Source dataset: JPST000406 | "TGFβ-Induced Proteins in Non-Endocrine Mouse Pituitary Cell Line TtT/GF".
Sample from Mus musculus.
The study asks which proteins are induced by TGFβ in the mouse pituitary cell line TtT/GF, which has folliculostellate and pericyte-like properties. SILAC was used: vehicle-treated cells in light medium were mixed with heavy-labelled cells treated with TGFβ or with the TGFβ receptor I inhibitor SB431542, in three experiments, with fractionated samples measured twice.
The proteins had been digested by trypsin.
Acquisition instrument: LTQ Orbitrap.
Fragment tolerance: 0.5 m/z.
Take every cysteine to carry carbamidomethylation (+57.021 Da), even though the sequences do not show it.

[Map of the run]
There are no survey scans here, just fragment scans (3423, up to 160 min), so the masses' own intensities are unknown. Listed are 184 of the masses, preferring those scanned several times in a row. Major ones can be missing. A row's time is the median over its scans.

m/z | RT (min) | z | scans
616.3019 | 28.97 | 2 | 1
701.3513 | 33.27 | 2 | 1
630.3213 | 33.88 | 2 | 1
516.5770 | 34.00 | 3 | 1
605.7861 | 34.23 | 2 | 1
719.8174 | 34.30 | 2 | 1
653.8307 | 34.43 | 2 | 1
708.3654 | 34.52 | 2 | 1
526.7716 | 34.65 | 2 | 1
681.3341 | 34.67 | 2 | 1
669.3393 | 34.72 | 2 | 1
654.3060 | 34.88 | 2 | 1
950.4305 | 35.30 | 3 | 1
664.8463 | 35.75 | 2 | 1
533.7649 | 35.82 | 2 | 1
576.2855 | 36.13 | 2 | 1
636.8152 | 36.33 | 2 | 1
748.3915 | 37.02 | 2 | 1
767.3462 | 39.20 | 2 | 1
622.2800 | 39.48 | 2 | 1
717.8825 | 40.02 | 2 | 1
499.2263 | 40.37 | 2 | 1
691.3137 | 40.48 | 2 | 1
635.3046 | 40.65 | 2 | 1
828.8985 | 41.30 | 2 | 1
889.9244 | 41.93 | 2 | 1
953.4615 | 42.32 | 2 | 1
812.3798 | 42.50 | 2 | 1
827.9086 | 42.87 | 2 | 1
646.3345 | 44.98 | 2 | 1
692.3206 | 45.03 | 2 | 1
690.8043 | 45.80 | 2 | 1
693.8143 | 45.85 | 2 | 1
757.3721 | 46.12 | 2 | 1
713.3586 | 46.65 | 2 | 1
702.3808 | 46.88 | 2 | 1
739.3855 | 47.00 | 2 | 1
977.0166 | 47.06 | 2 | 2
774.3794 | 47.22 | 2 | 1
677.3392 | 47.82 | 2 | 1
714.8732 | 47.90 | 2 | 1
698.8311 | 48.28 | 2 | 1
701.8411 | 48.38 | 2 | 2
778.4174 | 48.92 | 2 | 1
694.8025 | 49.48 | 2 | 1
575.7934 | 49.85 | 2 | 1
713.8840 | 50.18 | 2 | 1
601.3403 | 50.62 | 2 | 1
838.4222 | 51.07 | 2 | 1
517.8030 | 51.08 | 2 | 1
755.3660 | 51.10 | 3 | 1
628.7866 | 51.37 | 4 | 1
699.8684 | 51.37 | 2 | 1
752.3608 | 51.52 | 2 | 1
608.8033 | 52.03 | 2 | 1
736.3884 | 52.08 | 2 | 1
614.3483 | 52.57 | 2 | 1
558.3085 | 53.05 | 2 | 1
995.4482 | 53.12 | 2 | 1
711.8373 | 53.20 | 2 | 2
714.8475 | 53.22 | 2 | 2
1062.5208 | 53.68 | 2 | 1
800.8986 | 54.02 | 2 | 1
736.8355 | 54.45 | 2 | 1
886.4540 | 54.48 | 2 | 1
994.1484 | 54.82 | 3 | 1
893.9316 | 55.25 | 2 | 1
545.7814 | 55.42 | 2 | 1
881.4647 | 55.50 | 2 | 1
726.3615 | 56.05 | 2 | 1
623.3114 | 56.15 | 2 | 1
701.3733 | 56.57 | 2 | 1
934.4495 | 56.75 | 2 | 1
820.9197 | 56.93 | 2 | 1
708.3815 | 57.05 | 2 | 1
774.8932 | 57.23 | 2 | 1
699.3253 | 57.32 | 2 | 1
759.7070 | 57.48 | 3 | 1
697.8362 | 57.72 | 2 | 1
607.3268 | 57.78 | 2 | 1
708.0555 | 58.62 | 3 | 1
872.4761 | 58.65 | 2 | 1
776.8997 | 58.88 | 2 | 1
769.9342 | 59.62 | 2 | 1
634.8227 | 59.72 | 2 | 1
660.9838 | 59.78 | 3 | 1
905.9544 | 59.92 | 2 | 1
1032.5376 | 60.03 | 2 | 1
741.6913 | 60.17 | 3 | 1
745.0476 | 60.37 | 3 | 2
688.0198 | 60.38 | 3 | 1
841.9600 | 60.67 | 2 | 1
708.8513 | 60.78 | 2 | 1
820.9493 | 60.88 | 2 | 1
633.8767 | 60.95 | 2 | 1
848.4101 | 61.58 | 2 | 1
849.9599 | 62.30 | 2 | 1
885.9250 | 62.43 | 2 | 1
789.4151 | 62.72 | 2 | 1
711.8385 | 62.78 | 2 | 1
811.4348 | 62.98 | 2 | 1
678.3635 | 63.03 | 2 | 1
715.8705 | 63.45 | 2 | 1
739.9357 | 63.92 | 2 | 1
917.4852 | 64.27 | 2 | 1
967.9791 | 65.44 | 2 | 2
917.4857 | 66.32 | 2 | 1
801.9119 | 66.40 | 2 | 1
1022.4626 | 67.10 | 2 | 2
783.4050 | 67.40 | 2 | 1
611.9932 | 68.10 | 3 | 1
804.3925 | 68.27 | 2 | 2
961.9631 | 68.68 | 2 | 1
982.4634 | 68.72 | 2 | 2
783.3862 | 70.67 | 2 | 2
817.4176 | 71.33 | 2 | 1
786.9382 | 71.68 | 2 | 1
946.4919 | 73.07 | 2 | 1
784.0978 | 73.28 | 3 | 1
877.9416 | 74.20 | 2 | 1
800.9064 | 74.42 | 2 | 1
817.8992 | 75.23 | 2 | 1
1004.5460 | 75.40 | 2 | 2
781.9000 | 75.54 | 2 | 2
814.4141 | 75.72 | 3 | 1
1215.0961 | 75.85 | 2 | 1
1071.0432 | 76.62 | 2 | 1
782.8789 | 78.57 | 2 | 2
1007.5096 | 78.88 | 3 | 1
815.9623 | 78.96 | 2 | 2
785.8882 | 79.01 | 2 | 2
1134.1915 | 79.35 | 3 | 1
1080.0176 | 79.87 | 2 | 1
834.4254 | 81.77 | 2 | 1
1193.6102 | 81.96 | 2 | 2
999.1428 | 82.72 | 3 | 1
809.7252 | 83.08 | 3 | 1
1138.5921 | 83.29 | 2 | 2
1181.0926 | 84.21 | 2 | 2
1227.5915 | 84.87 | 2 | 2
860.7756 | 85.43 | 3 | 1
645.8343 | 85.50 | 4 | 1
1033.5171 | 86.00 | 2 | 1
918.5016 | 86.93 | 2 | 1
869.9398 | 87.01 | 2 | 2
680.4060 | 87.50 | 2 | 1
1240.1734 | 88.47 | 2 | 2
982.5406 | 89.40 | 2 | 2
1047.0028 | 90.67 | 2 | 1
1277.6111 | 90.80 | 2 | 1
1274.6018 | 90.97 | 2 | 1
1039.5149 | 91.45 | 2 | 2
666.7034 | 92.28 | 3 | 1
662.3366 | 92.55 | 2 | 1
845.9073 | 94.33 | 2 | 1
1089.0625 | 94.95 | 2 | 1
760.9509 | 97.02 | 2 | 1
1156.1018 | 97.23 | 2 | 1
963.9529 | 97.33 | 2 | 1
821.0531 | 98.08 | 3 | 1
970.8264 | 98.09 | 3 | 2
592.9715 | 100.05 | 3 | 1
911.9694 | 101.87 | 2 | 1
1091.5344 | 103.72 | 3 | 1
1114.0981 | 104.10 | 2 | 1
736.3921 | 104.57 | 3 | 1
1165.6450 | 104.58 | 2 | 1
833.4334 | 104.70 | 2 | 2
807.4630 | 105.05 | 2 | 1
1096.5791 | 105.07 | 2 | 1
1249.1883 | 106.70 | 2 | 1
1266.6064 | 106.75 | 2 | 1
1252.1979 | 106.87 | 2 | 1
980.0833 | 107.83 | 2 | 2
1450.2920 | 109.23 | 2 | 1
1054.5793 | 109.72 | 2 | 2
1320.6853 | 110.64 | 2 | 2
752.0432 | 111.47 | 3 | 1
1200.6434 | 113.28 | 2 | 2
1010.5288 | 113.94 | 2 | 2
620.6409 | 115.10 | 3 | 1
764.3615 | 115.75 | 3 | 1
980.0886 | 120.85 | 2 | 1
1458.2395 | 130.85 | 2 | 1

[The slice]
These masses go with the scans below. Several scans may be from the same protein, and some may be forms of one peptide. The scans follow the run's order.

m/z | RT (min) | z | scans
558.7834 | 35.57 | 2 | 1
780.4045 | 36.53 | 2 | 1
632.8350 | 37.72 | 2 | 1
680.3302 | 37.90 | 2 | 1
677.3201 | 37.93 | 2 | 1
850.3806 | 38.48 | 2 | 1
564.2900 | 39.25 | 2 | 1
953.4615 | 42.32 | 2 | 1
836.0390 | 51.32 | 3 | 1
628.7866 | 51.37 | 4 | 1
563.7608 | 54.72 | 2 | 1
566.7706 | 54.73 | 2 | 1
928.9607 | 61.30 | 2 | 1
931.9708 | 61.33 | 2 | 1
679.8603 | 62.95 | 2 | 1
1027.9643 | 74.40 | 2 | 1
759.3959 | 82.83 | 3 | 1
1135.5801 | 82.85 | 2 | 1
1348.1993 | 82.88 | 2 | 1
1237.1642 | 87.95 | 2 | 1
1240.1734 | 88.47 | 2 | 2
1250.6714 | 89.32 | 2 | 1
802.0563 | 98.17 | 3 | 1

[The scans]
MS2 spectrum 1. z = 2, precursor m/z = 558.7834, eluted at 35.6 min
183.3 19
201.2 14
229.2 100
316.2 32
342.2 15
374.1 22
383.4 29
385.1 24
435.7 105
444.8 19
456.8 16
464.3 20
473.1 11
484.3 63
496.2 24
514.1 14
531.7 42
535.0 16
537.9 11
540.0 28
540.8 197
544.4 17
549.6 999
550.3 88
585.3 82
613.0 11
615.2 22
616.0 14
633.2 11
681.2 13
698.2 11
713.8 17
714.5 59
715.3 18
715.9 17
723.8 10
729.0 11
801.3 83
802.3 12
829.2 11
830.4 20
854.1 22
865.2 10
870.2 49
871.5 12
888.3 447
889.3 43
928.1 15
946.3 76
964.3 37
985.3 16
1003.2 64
Best hit: LDSSETTMVK[Label:13C(6)] (prob. 99%)
Explained peaks:
229.2: b2
316.2: b3
383.4: y3
385.1: b4-H2O
435.7: y8-H2O++
484.3: y4
549.6: precursor-H2O++
585.3: y5
615.2: b6-H2O
714.5: y6
715.3: y6 13C
801.3: y7
802.3: y7 13C
888.3: y8
889.3: y8 13C
946.3: b9-H2O
964.3: b9

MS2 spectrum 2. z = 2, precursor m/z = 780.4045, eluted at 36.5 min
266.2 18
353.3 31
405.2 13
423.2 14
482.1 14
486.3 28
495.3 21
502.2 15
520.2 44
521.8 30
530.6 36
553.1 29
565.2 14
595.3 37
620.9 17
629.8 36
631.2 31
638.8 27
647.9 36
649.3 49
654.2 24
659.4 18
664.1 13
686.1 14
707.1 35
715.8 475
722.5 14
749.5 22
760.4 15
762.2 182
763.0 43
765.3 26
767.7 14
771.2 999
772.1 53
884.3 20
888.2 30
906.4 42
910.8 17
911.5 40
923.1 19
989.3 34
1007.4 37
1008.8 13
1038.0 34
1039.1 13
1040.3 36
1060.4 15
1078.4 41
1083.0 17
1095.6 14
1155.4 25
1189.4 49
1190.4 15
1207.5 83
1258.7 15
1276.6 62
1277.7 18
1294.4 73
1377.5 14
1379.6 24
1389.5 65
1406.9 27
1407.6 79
Best hit: ELR[Label:13C(6)]DEEQTAESIK[Label:13C(6)] (prob. 99%)
Explained peaks:
353.3: y3
405.2: b3
520.2: b4
553.1: y5
631.2: b5-H2O
649.3: b5
654.2: y6
715.8: y12++
765.3: y7-NH3
771.2: precursor-H2O++
906.4: b7
911.5: y8
989.3: b8-H2O
1007.4: b8
1078.4: b9
1155.4: y10
1189.4: b10-H2O
1207.5: b10
1276.6: b11-H2O
1277.7: b11-H2O 13C
1294.4: b11
1379.6: a12
1389.5: b12-H2O
1407.6: b12

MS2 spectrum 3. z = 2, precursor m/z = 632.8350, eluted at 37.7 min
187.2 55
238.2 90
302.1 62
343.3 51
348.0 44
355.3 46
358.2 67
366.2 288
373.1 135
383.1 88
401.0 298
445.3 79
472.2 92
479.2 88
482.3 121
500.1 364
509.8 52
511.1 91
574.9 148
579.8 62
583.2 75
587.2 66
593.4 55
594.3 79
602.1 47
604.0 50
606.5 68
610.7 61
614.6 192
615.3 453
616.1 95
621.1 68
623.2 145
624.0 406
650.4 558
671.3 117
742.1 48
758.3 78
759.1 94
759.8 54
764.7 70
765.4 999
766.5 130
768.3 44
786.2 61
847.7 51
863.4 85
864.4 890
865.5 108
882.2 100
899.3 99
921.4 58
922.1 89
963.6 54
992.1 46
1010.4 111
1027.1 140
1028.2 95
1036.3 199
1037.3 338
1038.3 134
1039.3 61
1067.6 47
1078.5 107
Best hit: VSDVVDGNIQGR[Label:13C(6)] (prob. 99%)
Explained peaks:
238.2: y2
302.1: b3
366.2: y3
373.1: a4
383.1: b4-H2O or y7++
401.0: b4
472.2: a5
479.2: y4
482.3: b5-H2O or y9++
500.1: b5
583.2: y11++
587.2: a6
593.4: y5
615.3: b6
616.1: b6 13C
624.0: precursor-H2O++
650.4: y6
758.3: a8
765.4: y7
766.5: y7 13C
768.3: b8-H2O
786.2: b8
864.4: y8
865.5: y8 13C
882.2: b9-NH3
899.3: b9
963.6: y9
1010.4: b10-NH3
1078.5: y10

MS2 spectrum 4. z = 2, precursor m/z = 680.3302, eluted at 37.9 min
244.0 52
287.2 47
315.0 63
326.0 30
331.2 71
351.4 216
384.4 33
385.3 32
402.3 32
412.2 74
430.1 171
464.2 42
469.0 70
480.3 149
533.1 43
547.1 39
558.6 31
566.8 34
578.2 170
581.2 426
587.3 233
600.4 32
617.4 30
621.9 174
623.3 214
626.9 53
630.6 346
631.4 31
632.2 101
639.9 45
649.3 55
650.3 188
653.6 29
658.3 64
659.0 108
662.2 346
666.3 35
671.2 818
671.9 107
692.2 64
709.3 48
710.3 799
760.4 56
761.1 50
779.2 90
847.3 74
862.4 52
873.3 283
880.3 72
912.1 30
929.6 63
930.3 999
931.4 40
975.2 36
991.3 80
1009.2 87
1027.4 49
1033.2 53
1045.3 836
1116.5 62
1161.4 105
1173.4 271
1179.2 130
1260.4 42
Best hit: VSGADGYETEGIR[Label:13C(6)] (prob. 99%)
Explained peaks:
244.0: b3
315.0: b4
430.1: b5
480.3: y4
578.2: y11-H2O++
581.2: y5
587.3: y11++
621.9: y12-H2O++
630.6: y12++
632.2: b7-H2O
650.3: b7
671.2: precursor-H2O++
692.2: y6-H2O
710.3: y6
779.2: b8
873.3: y7
880.3: b9
930.3: y8
931.4: y8 13C
991.3: b10-H2O
1009.2: b10
1027.4: y9-H2O
1045.3: y9
1116.5: y10
1161.4: b12-H2O
1173.4: y11
1260.4: y12

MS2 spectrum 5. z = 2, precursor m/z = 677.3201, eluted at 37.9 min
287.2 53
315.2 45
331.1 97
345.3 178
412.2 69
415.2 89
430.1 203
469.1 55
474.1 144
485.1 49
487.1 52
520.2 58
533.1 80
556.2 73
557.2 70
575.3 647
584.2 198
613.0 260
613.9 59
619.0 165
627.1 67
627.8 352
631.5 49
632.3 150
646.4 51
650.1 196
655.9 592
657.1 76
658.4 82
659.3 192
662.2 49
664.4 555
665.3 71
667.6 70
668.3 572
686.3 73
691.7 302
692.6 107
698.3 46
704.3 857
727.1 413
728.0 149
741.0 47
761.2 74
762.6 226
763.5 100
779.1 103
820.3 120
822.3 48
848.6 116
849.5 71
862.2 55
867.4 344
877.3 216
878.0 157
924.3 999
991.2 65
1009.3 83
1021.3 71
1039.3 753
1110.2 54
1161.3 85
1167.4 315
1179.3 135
Against scan 4, this peptide measures about 6.02 Da lighter. The peaks in common include scan 4's b4, b5, b7, b8 and b10. Shifted by that mass: scan 4's y4 to 474.1, y5 to 575.3, y6 to 704.3, y7 to 867.4, y8 to 924.3.
Best hit: VSGADGYETEGIR (prob. 99%)
Explained peaks:
287.2: a4
315.2: b4
345.3: y3
412.2: b5-H2O
430.1: b5
469.1: b6-H2O
474.1: y4
487.1: b6
520.2: y9++
575.3: y5
584.2: y11++
627.8: y12++
650.1: b7
668.3: precursor-H2O++
686.3: y6-H2O
704.3: y6
761.2: b8-H2O
779.1: b8
862.2: b9-H2O
867.4: y7
924.3: y8
991.2: b10-H2O
1009.3: b10
1021.3: y9-H2O
1039.3: y9
1161.3: b12-H2O
1167.4: y11
1179.3: b12

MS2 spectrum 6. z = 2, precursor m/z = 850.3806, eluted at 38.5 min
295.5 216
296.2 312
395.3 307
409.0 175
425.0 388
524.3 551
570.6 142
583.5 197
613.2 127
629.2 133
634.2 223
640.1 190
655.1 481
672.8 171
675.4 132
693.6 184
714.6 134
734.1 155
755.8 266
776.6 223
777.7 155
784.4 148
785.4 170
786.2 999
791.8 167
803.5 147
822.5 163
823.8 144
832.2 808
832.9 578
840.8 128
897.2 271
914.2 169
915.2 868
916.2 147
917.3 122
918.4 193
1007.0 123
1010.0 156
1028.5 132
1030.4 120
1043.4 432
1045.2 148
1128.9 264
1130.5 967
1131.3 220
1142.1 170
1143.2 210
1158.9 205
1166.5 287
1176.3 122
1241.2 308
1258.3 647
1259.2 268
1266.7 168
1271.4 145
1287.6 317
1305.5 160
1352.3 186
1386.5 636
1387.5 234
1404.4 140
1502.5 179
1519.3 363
Best hit: GAGQQQSQEMMEVDR[Label:13C(6)] (prob. 99%)
Explained peaks:
296.2: y2
395.3: y3
425.0: b5-NH3
524.3: y4
640.1: b7-NH3
655.1: y5
785.4: b8
786.2: y6
897.2: b9-NH3 or y7-H2O
914.2: b9
915.2: y7
916.2: y7 13C
1043.4: y8
1045.2: b10
1130.5: y9
1131.3: y9 13C
1176.3: b11
1258.3: y10
1259.2: y10 13C
1305.5: b12
1386.5: y11
1404.4: b13
1502.5: b14-NH3
1519.3: b14

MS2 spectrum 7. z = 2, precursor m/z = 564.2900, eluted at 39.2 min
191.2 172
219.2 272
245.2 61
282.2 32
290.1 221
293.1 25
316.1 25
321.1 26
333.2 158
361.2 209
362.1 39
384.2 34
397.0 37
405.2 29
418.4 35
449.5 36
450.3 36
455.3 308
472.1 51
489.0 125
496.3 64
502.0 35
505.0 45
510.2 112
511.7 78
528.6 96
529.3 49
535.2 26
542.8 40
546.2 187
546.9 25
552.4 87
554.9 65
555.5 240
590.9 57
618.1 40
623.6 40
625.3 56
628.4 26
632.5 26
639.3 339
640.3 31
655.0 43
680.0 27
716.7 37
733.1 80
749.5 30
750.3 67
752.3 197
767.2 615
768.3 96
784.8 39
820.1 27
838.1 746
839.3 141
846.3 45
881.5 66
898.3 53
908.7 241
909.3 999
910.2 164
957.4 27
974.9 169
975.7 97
Best hit: AFAAQEDLEK[Label:13C(6)] (prob. 99%)
Explained peaks:
191.2: a2
219.2: b2
282.2: y2
290.1: b3
333.2: a4
361.2: b4
362.1: b4 13C
455.3: y8++
472.1: b5-NH3
489.0: b5
510.2: y4
528.6: y9++
555.5: precursor-H2O++
618.1: b6
639.3: y5
640.3: y5 13C
733.1: b7
750.3: y6-NH3
767.2: y6
768.3: y6 13C
838.1: y7
839.3: y7 13C
846.3: b8
909.3: y8
910.2: y8 13C
957.4: b9-H2O

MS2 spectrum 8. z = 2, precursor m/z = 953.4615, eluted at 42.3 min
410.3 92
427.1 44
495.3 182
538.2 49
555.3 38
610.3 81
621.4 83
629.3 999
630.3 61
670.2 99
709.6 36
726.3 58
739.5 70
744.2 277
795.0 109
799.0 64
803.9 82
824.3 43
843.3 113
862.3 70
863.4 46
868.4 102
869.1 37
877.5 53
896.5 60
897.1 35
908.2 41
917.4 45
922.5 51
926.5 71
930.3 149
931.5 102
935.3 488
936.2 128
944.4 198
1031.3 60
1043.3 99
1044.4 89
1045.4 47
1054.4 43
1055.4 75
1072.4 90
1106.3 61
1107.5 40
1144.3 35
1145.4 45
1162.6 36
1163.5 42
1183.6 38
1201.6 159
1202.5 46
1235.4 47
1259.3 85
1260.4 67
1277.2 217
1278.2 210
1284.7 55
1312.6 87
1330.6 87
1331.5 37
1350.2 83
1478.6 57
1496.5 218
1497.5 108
Best hit: IGEEFEEQTVDGR[Label:13C(6)]PCK[Label:13C(6)] (prob. 99%)
Explained peaks:
410.3: y3
555.3: y4-NH3
629.3: y5
630.3: y5 13C
726.3: y6-H2O
739.5: y12++
744.2: y6
803.9: y13++
843.3: y7
868.4: y14++ or b15-H2O++
897.1: y15++
926.5: y8-H2O
1054.4: y9-H2O
1055.4: y9-NH3
1072.4: y9
1144.3: b10-H2O
1145.4: b10-NH3
1162.6: b10
1201.6: y10
1202.5: y10 13C
1259.3: b11-H2O
1277.2: b11
1278.2: b11 13C
1312.6: y11-H2O
1330.6: y11
1331.5: y11 13C
1478.6: b13-H2O
1496.5: b13
1497.5: b13 13C

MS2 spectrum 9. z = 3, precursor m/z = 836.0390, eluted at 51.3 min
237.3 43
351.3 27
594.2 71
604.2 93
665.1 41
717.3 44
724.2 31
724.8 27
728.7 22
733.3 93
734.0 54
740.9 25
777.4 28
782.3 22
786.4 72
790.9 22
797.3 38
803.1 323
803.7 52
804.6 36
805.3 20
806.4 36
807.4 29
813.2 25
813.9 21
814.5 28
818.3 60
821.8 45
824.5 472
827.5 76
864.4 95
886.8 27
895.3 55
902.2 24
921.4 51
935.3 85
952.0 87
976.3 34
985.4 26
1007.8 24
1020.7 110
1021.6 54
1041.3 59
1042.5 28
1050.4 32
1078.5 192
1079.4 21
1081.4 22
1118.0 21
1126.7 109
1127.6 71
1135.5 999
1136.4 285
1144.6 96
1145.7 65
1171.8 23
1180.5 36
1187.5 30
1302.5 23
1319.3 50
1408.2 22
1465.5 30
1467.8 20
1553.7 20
Best hit: VHNDAQNFDYDHDAFLGAEEAK (prob. 99%)
Explained peaks:
594.2: y11++
604.2: y6
665.1: b6
717.3: y7
728.7: b12++
733.3: y13++
786.4: b13++
790.9: y14++
803.1: y21+++
821.8: b14++
864.4: y8 or y15++
895.3: b15++
921.4: y16++
935.3: y9
952.0: b16++
985.4: y17++
1020.7: y18++
1041.3: b9
1042.5: b9 13C
1050.4: y10
1078.5: y19++
1126.7: y20-H2O++
1135.5: y20++
1144.6: b20++
1180.5: b21++
1187.5: y11
1319.3: b11
1465.5: y13

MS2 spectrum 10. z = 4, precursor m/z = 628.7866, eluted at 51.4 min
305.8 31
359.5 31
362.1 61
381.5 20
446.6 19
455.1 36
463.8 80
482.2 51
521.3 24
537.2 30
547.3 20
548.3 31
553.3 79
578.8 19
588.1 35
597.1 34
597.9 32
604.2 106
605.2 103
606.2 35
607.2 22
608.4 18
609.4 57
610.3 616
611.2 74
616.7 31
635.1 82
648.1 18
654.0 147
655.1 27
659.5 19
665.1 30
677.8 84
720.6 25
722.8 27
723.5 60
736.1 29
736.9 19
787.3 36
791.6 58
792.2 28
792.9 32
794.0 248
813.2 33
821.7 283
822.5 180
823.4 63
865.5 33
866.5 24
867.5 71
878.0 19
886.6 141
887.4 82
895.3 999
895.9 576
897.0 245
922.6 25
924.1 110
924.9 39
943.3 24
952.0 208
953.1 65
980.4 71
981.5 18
Against scan 9, this peptide measures about 6.02 Da heavier. Shared peaks include that scan's b14++, b15++ and b16++. Moved by the same mass, divided by the ion's charge: that scan's y6 to 610.3, y7 to 723.5, y14++ to 794.0.
Best hit: VHNDAQNFDYDHDAFLGAEEAK[Label:13C(6)] (prob. 99%)
Explained peaks:
463.8: b8++
482.2: y4
537.2: b5
553.3: y5
610.3: y6
611.2: y6 13C
635.1: b16+++
677.8: b18+++
723.5: y7
794.0: y14++
821.7: b14++
867.5: y15++
886.6: b15-H2O++
895.3: b15++
952.0: b16++

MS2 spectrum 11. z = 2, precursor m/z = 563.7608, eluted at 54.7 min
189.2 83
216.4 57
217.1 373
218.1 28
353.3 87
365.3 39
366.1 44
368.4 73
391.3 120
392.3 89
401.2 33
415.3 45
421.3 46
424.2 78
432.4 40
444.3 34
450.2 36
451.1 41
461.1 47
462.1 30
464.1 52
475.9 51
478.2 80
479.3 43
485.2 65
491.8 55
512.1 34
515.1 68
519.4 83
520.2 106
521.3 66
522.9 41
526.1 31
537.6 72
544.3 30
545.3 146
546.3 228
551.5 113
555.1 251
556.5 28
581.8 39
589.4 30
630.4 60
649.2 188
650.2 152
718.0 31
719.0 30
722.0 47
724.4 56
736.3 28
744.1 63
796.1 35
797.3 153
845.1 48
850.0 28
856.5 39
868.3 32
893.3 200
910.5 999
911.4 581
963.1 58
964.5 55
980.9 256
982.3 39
Best hit: SENFEEMLK (prob. 99%)
Explained peaks:
189.2: a2
217.1: b2
391.3: y3
450.2: a4
478.2: b4
520.2: y4 or y8++
555.1: precursor-H2O++
649.2: y5
736.3: b6
910.5: y7
911.4: y7 13C

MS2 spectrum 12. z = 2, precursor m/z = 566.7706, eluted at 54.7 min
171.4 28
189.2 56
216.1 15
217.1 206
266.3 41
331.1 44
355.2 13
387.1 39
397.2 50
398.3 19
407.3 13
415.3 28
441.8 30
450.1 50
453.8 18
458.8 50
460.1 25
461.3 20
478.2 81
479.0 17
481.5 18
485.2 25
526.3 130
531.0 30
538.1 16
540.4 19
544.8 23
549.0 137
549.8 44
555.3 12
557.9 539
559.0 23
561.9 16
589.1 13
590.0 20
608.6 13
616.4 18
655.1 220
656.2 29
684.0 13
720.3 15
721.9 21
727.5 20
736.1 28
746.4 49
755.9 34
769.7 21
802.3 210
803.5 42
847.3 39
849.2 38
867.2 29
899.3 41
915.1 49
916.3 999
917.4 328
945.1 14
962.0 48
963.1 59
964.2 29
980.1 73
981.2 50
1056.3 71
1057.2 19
Relative to scan 11, this peptide measures about 6.02 Da heavier. The peaks in common include that scan's b2, b4 and b6. Moved by the same mass: that scan's y3 to 397.2, y5 to 655.1, y7 to 916.3.
Best hit: SENFEEMLK[Label:13C(6)] (prob. 99%)
Explained peaks:
217.1: b2
266.3: y2
331.1: b3
397.2: y3
398.3: y3 13C
458.8: y7++
460.1: b4-H2O
478.2: b4
479.0: b4 13C
526.3: y4
557.9: precursor-H2O++
655.1: y5
656.2: y5 13C
736.1: b6
802.3: y6
803.5: y6 13C
849.2: b7-H2O
867.2: b7
899.3: y7-NH3
916.3: y7
917.4: y7 13C

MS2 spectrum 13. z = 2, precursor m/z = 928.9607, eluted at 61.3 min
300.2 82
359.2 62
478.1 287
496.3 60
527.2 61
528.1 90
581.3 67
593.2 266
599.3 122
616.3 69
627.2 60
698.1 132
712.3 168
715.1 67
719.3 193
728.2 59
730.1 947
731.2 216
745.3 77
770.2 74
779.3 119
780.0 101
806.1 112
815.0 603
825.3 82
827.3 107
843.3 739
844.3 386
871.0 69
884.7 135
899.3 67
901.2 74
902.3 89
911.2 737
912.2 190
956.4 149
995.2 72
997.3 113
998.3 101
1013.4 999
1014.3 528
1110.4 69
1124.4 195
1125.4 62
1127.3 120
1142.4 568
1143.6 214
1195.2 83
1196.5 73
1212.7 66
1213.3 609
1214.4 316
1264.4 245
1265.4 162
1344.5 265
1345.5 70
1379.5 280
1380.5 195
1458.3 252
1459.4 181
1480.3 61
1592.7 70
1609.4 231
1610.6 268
Best hit: VEAVNMAEGIIHDTETK (prob. 99%)
Explained peaks:
300.2: b3
359.2: y3-H2O
478.1: y4
496.3: b5-NH3
593.2: y5
616.3: a6
627.2: b6-NH3
698.1: b7-NH3
715.1: b7
730.1: y6
731.2: y6 13C
770.2: y14-H2O++
779.3: y14++
815.0: y15++
825.3: y7-H2O
827.3: b8-NH3
843.3: y7
901.2: b9
956.4: y8
995.2: y9-H2O
997.3: b10-NH3
1013.4: y9
1110.4: b11-NH3
1124.4: y10-H2O
1127.3: b11
1142.4: y10
1143.6: y10 13C
1213.3: y11
1214.4: y11 13C
1264.4: b12
1265.4: b12 13C
1344.5: y12
1345.5: y12 13C
1379.5: b13
1380.5: b13 13C
1458.3: y13
1459.4: y13 13C
1592.7: b15-NH3
1609.4: b15
1610.6: y15-H2O

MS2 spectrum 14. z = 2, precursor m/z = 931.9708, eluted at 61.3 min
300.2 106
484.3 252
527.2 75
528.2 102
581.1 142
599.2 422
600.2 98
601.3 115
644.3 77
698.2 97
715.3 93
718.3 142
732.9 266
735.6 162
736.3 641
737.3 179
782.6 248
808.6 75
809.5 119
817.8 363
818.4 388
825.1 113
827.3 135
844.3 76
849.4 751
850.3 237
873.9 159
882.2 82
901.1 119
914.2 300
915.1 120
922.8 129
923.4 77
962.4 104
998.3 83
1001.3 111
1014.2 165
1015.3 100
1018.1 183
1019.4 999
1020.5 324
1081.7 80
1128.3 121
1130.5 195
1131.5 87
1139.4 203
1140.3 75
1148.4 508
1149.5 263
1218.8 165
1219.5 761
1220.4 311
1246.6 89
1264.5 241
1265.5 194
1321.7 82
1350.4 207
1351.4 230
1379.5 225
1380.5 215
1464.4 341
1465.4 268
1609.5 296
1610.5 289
Compared with scan 13, this peptide measures about 6.02 Da heavier. Recurring here: scan 13's b3, b7, b9, b12, b13 and b15. Shifted by that mass: scan 13's y4 to 484.3, y5 to 599.2, y6 to 736.3, y7 to 849.4, y8 to 962.4.
Best hit: VEAVNMAEGIIHDTETK[Label:13C(6)] (prob. 99%)
Explained peaks:
300.2: b3
484.3: y4
581.1: y5-H2O
599.2: y5
600.2: y5 13C
601.3: y11-H2O++
644.3: b6
698.2: b7-NH3
715.3: b7
718.3: y6-H2O
732.9: y13++
736.3: y6
737.3: y6 13C
808.6: y15-H2O++
818.4: y15++
827.3: b8-NH3
844.3: b8
849.4: y7
850.3: y7 13C
901.1: b9
922.8: precursor-H2O++
962.4: y8
1014.2: b10
1015.3: b10 13C
1019.4: y9
1020.5: y9 13C
1148.4: y10
1149.5: y10 13C
1219.5: y11
1220.4: y11 13C
1246.6: b12-H2O
1264.5: b12
1265.5: b12 13C
1379.5: b13
1380.5: b13 13C
1609.5: b15
1610.5: b15 13C

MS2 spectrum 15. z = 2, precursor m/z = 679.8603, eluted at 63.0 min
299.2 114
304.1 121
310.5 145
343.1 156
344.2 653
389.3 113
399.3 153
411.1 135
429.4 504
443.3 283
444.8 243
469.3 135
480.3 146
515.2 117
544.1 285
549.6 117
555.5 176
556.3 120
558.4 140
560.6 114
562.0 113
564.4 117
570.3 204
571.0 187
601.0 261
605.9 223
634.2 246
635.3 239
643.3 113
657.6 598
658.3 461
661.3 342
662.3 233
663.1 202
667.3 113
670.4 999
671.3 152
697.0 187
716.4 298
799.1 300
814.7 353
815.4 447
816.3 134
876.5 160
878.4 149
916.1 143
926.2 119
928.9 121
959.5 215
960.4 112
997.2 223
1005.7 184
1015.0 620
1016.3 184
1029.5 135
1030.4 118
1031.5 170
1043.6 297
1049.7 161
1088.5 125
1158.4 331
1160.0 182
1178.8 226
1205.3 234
Best hit: VTDDLVCLVYR[Label:13C(6)] (prob. 99%)
Explained peaks:
344.2: y2
443.3: y3
544.1: b5
643.3: b6
670.4: precursor-H2O++
716.4: y5
815.4: y6
816.3: y6 13C
1043.6: y8
1158.4: y9

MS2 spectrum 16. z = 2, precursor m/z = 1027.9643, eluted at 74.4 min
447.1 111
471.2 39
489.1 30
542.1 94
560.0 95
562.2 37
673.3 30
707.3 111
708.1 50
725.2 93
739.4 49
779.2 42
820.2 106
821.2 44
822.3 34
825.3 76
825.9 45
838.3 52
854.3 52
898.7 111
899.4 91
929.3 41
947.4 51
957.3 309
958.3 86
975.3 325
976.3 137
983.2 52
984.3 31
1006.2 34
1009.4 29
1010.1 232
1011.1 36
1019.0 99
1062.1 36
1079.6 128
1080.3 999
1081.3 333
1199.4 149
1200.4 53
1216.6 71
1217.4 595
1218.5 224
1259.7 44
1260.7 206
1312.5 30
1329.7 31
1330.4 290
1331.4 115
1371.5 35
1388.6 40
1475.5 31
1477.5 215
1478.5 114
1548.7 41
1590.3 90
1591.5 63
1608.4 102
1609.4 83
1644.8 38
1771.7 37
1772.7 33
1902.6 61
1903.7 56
Best hit: EEFTAFLHPEEYDYMK[Label:13C(6)] (prob. 99%)
Explained peaks:
447.1: y3
489.1: b4-H2O
560.0: b5-H2O
562.2: y4
707.3: b6-H2O or y5-H2O
725.2: y5 or b6
739.4: y11++
820.2: b7-H2O
825.3: y13++
838.3: b7
854.3: y6
898.7: y14++
947.4: a8
957.3: b8-H2O
958.3: b8-H2O 13C
975.3: b8
976.3: b8 13C
983.2: y7
984.3: y7 13C
1019.0: precursor-H2O++
1080.3: y8
1081.3: y8 13C
1199.4: y9-H2O
1217.4: y9
1218.5: y9 13C
1330.4: y10 or b11
1475.5: b12-H2O
1477.5: y11
1478.5: y11 13C
1548.7: y12
1608.4: b13
1609.4: b13 13C
1771.7: b14
1772.7: b14 13C
1902.6: b15
1903.7: b15 13C

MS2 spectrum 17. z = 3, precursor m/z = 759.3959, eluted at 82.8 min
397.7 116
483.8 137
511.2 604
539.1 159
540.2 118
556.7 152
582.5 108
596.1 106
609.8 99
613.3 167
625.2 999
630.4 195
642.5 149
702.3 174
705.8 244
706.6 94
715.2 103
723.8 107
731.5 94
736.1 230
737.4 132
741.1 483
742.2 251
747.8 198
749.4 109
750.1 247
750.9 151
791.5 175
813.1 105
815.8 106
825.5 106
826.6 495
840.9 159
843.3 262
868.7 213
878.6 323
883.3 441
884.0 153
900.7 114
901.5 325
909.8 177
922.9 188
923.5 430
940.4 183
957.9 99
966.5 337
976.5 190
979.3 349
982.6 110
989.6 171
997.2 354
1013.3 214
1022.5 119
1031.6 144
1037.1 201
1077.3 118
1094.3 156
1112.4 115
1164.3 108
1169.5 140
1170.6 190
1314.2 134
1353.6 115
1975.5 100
Best hit: TNELGDGGVGLVLQGLQNPTCK[Label:13C(6)] (prob. 90%)
Explained peaks:
511.2: y4
556.7: b12++
613.3: b13++ or b6-NH3
625.2: y5
705.8: b15++
826.6: b17++
843.3: b9
883.3: b18++ or b10-NH3
909.8: y18++
923.5: y8
966.5: y19++
982.6: b20++
1013.3: b11
1112.4: b12
1353.6: b14

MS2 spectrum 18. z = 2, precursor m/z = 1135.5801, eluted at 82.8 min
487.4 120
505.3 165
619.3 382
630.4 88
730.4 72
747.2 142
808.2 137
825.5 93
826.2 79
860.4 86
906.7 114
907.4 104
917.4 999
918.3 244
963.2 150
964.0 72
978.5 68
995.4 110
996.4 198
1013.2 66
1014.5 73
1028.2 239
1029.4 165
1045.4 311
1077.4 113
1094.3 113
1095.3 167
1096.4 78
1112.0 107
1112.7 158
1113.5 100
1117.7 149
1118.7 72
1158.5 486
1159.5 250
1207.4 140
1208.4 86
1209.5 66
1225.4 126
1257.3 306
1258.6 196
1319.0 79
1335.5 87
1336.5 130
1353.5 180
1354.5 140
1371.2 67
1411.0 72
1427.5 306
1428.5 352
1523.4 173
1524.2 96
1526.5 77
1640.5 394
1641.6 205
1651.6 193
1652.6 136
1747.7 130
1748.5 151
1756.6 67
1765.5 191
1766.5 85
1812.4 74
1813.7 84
Against scan 17, this peptide measures about 6.02 Da lighter. Shared peaks include scan 17's b11 and b14. Shifted by that mass: scan 17's y4 to 505.3, y5 to 619.3, y8 to 917.4.
Best hit: TNELGDGGVGLVLQGLQNPTCK (prob. 99%)
Explained peaks:
505.3: y4
619.3: y5
747.2: y6
826.2: b9-NH3
860.4: y7
917.4: y8
918.3: y8 13C
995.4: b11-H2O
996.4: b11-NH3
1013.2: b11
1028.2: y20++ or y9-NH3
1045.4: y9
1094.3: b12-H2O
1095.3: b12-NH3
1096.4: b12-NH3 13C
1158.5: y10
1159.5: y10 13C
1207.4: b13-H2O
1225.4: b13
1257.3: y11
1335.5: b14-H2O
1336.5: b14-NH3
1353.5: b14
1354.5: b14 13C
1427.5: y13
1523.4: b16
1524.2: b16 13C
1526.5: y14
1640.5: y16
1641.6: y16 13C
1651.6: b17
1652.6: b17 13C
1747.7: b18-H2O
1748.5: b18-H2O 13C
1765.5: b18
1766.5: b18 13C

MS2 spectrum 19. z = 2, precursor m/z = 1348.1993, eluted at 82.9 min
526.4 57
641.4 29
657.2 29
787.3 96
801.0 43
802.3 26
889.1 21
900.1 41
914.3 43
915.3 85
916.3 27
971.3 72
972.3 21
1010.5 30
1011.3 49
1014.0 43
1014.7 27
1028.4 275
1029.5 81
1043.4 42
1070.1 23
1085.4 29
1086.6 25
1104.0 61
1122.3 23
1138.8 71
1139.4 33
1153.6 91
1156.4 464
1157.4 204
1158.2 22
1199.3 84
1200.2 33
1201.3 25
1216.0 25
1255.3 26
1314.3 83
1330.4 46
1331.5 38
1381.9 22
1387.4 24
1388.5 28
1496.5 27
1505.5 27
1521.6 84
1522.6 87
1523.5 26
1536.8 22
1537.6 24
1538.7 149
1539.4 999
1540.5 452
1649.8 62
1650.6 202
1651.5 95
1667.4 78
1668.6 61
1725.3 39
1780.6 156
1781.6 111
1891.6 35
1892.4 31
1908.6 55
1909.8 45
Best hit: IYIVQGLQLQPQDNNGLCDPYIK[Label:13C(6)] (prob. 99%)
Explained peaks:
657.2: b6-NH3
787.3: b7
801.0: y6
914.3: y7
915.3: b8
916.3: b8 13C
971.3: y8
972.3: y8 13C
1010.5: b9-H2O
1028.4: b9
1029.5: b9 13C
1085.4: y9
1104.0: y19++
1139.4: b10-NH3
1153.6: y20++
1156.4: b10
1157.4: b10 13C
1199.3: y10
1200.2: y10 13C
1314.3: y11
1496.5: b13
1521.6: y13-H2O
1522.6: y13-NH3
1523.5: y13-NH3 13C
1539.4: y13
1540.5: y13 13C
1650.6: y14-NH3
1651.5: y14-NH3 13C
1667.4: y14
1668.6: y14 13C
1780.6: y15
1891.6: y16-NH3
1908.6: y16
1909.8: y16 13C

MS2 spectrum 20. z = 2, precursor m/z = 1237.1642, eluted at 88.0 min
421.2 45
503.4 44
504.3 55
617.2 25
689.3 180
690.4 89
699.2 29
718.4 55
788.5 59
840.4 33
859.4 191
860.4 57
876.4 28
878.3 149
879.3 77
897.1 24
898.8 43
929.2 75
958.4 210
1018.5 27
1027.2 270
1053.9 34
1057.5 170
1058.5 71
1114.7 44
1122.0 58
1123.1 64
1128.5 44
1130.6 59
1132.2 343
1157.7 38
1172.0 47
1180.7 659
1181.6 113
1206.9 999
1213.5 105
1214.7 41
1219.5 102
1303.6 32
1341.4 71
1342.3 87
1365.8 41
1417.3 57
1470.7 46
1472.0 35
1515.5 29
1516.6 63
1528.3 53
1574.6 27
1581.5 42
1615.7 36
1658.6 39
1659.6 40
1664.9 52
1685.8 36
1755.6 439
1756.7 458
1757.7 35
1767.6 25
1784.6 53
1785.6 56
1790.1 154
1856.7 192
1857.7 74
Best hit: LPPLPVTPGMEGAGVVVAVGEGVGDR (prob. 99%)
Explained peaks:
421.2: b4
617.2: b6
689.3: y7
718.4: b7
788.5: y8
859.4: y9
860.4: y9 13C
878.3: y19++
958.4: y10
1027.2: y22++
1057.5: y11
1058.5: y11 13C
1114.7: b11-H2O
1132.2: y24++
1180.7: y25++
1213.5: y13
1470.7: y16
1515.5: b16
1658.6: y18
1659.6: y18 13C
1685.8: b18
1755.6: y19
1756.7: y19 13C
1856.7: y20
1857.7: y20 13C

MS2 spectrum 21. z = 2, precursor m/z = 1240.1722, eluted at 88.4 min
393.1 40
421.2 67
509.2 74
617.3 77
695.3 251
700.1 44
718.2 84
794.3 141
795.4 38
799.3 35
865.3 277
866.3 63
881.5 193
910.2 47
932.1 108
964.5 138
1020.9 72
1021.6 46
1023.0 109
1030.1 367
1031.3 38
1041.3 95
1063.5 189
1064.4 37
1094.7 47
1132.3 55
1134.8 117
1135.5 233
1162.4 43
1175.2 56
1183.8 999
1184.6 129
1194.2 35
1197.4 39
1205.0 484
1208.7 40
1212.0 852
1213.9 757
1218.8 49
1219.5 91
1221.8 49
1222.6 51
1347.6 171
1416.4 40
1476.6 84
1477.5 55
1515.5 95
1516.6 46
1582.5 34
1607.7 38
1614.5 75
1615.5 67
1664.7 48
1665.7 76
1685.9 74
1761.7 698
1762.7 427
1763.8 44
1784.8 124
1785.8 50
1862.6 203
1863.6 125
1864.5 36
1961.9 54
Relative to scan 20, this peptide measures about 6.02 Da heavier. The peaks in common include that scan's b4, b6, b7, b16 and b18. Shifted by that mass: scan 20's y7 to 695.3, y8 to 794.3, y9 to 865.3, y10 to 964.5, y11 to 1063.5.
Best hit: LPPLPVTPGMEGAGVVVAVGEGVGDR[Label:13C(6)] (prob. 99%)
Explained peaks:
393.1: a4
421.2: b4
509.2: y5
617.3: b6
695.3: y7
700.1: b7-H2O
718.2: b7
794.3: y8
795.4: y8 13C
865.3: y9
866.3: y9 13C
881.5: y19++
932.1: y20++
964.5: y10
1020.9: y22-H2O++
1030.1: y22++
1063.5: y11
1064.4: y11 13C
1132.3: b11
1135.5: y24++
1162.4: y12
1183.8: y25++
1219.5: y13
1347.6: y15
1476.6: y16
1477.5: y16 13C
1515.5: b16
1516.6: b16 13C
1607.7: y17
1664.7: y18
1685.9: b18
1761.7: y19
1762.7: y19 13C
1784.8: b19
1785.8: b19 13C
1862.6: y20
1863.6: y20 13C
1961.9: y21

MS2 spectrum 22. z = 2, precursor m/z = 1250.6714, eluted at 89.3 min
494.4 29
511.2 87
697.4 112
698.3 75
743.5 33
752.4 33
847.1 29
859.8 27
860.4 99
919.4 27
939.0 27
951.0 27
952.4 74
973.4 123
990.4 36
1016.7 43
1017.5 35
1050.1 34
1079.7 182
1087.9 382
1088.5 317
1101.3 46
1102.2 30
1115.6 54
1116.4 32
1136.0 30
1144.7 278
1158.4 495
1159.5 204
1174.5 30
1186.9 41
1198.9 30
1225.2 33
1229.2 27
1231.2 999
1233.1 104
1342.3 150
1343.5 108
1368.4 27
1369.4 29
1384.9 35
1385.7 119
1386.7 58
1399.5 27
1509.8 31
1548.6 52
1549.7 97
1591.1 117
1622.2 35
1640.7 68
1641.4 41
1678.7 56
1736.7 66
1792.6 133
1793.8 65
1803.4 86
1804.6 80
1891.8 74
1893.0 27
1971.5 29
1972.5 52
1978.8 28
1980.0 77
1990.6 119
Best hit: VILPVSVDEYQVGQLYSVAEASK[Label:13C(6)] (prob. 99%)
Explained peaks:
511.2: y5
697.4: y7
860.4: y8
952.4: b9
973.4: y9
1087.9: y20++
1101.3: y10
1102.2: y10 13C
1115.6: b10
1116.4: b10 13C
1144.7: y21++
1158.4: y11
1159.5: y11 13C
1342.3: b12
1343.5: b12 13C
1368.4: y13-NH3
1385.7: y13
1386.7: y13 13C
1399.5: b13
1509.8: b14-H2O
1548.6: y14
1640.7: b15
1792.6: y16
1891.8: y17
1978.8: y18

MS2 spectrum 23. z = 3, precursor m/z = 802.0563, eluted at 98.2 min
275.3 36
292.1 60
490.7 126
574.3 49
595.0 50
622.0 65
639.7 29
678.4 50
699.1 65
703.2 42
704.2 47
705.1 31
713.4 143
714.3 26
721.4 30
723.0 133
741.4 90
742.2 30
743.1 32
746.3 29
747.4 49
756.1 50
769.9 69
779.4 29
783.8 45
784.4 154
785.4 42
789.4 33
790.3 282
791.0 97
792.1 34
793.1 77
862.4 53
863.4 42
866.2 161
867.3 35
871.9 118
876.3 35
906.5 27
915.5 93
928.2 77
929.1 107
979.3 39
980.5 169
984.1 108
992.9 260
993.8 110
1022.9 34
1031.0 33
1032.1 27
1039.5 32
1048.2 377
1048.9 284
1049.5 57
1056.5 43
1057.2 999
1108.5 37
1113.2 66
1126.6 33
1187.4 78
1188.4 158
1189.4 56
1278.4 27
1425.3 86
Best hit: YQQELEEEIK[Label:13C(6)]ELYENFCK[Label:13C(6)] (prob. 99%)
Explained peaks:
678.4: y10++
703.2: y5
713.4: b11++
791.0: b6
792.1: b6 13C
866.2: y6
867.3: y6 13C
871.9: y13++
915.5: b14++
928.2: y14++
979.3: y7
984.1: y15-H2O++ or y15-NH3++
992.9: y15++
1048.2: y16-H2O++ or y16-NH3++
1057.2: y16++
1278.4: b10-H2O
1425.3: b11

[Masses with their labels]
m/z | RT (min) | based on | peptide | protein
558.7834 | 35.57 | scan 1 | LDSSETTMVK[Label:13C(6)] | Sae1
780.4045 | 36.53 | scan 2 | ELR[Label:13C(6)]DEEQTAESIK[Label:13C(6)] | Mcm6
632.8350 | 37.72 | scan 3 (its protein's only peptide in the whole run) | VSDVVDGNIQGR[Label:13C(6)] | Gsdmd (rests on one peptide)
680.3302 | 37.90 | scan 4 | VSGADGYETEGIR[Label:13C(6)] | Mcm6
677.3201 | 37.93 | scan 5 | VSGADGYETEGIR | Mcm6
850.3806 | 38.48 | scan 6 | GAGQQQSQEMMEVDR[Label:13C(6)] | Ppp1r7
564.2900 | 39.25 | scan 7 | AFAAQEDLEK[Label:13C(6)] | Rdx
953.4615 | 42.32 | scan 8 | IGEEFEEQTVDGR[Label:13C(6)]PCK[Label:13C(6)] | Crabp2
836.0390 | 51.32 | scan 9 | VHNDAQNFDYDHDAFLGAEEAK | Calu
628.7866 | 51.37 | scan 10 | VHNDAQNFDYDHDAFLGAEEAK[Label:13C(6)] | Calu
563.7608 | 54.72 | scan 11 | SENFEEMLK | Crabp2
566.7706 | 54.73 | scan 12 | SENFEEMLK[Label:13C(6)] | Crabp2
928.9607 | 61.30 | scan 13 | VEAVNMAEGIIHDTETK | Hspa9
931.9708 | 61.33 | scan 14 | VEAVNMAEGIIHDTETK[Label:13C(6)] | Hspa9
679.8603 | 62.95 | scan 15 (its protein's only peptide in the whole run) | VTDDLVCLVYR[Label:13C(6)] | Srp9 (rests on one peptide)
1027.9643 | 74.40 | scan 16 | EEFTAFLHPEEYDYMK[Label:13C(6)] | Calu
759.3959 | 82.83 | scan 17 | TNELGDGGVGLVLQGLQNPTCK[Label:13C(6)] | Rnh1
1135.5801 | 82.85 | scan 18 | TNELGDGGVGLVLQGLQNPTCK | Rnh1
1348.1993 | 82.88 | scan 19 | IYIVQGLQLQPQDNNGLCDPYIK[Label:13C(6)] | Myof
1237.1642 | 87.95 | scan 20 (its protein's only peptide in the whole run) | LPPLPVTPGMEGAGVVVAVGEGVGDR | Vat1 (rests on one peptide)
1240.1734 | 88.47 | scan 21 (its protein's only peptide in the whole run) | LPPLPVTPGMEGAGVVVAVGEGVGDR[Label:13C(6)] | Vat1 (rests on one peptide)
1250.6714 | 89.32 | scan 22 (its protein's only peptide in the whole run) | VILPVSVDEYQVGQLYSVAEASK[Label:13C(6)] | Pitpna (rests on one peptide)
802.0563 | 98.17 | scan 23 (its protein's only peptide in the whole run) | YQQELEEEIK[Label:13C(6)]ELYENFCK[Label:13C(6)] | Atl3 (rests on one peptide)

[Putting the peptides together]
- Scans 2, 4 and 5: 2 peptides of DNA replication licensing factor MCM6 (Mcm6, P97311). These scans cover residues 270-282 and 314-326 of its 821 residues.
- Scans 8, 11 and 12: 2 peptides of Cellular retinoic acid-binding protein 2 (Crabp2, P22935). These scans cover residues 13-21 and 68-83 of its 138 residues.
- Scans 9, 10 and 16: 2 peptides of Calumenin (Calu, O35887). These scans cover residues 38-59 and 174-189 of its 315 residues.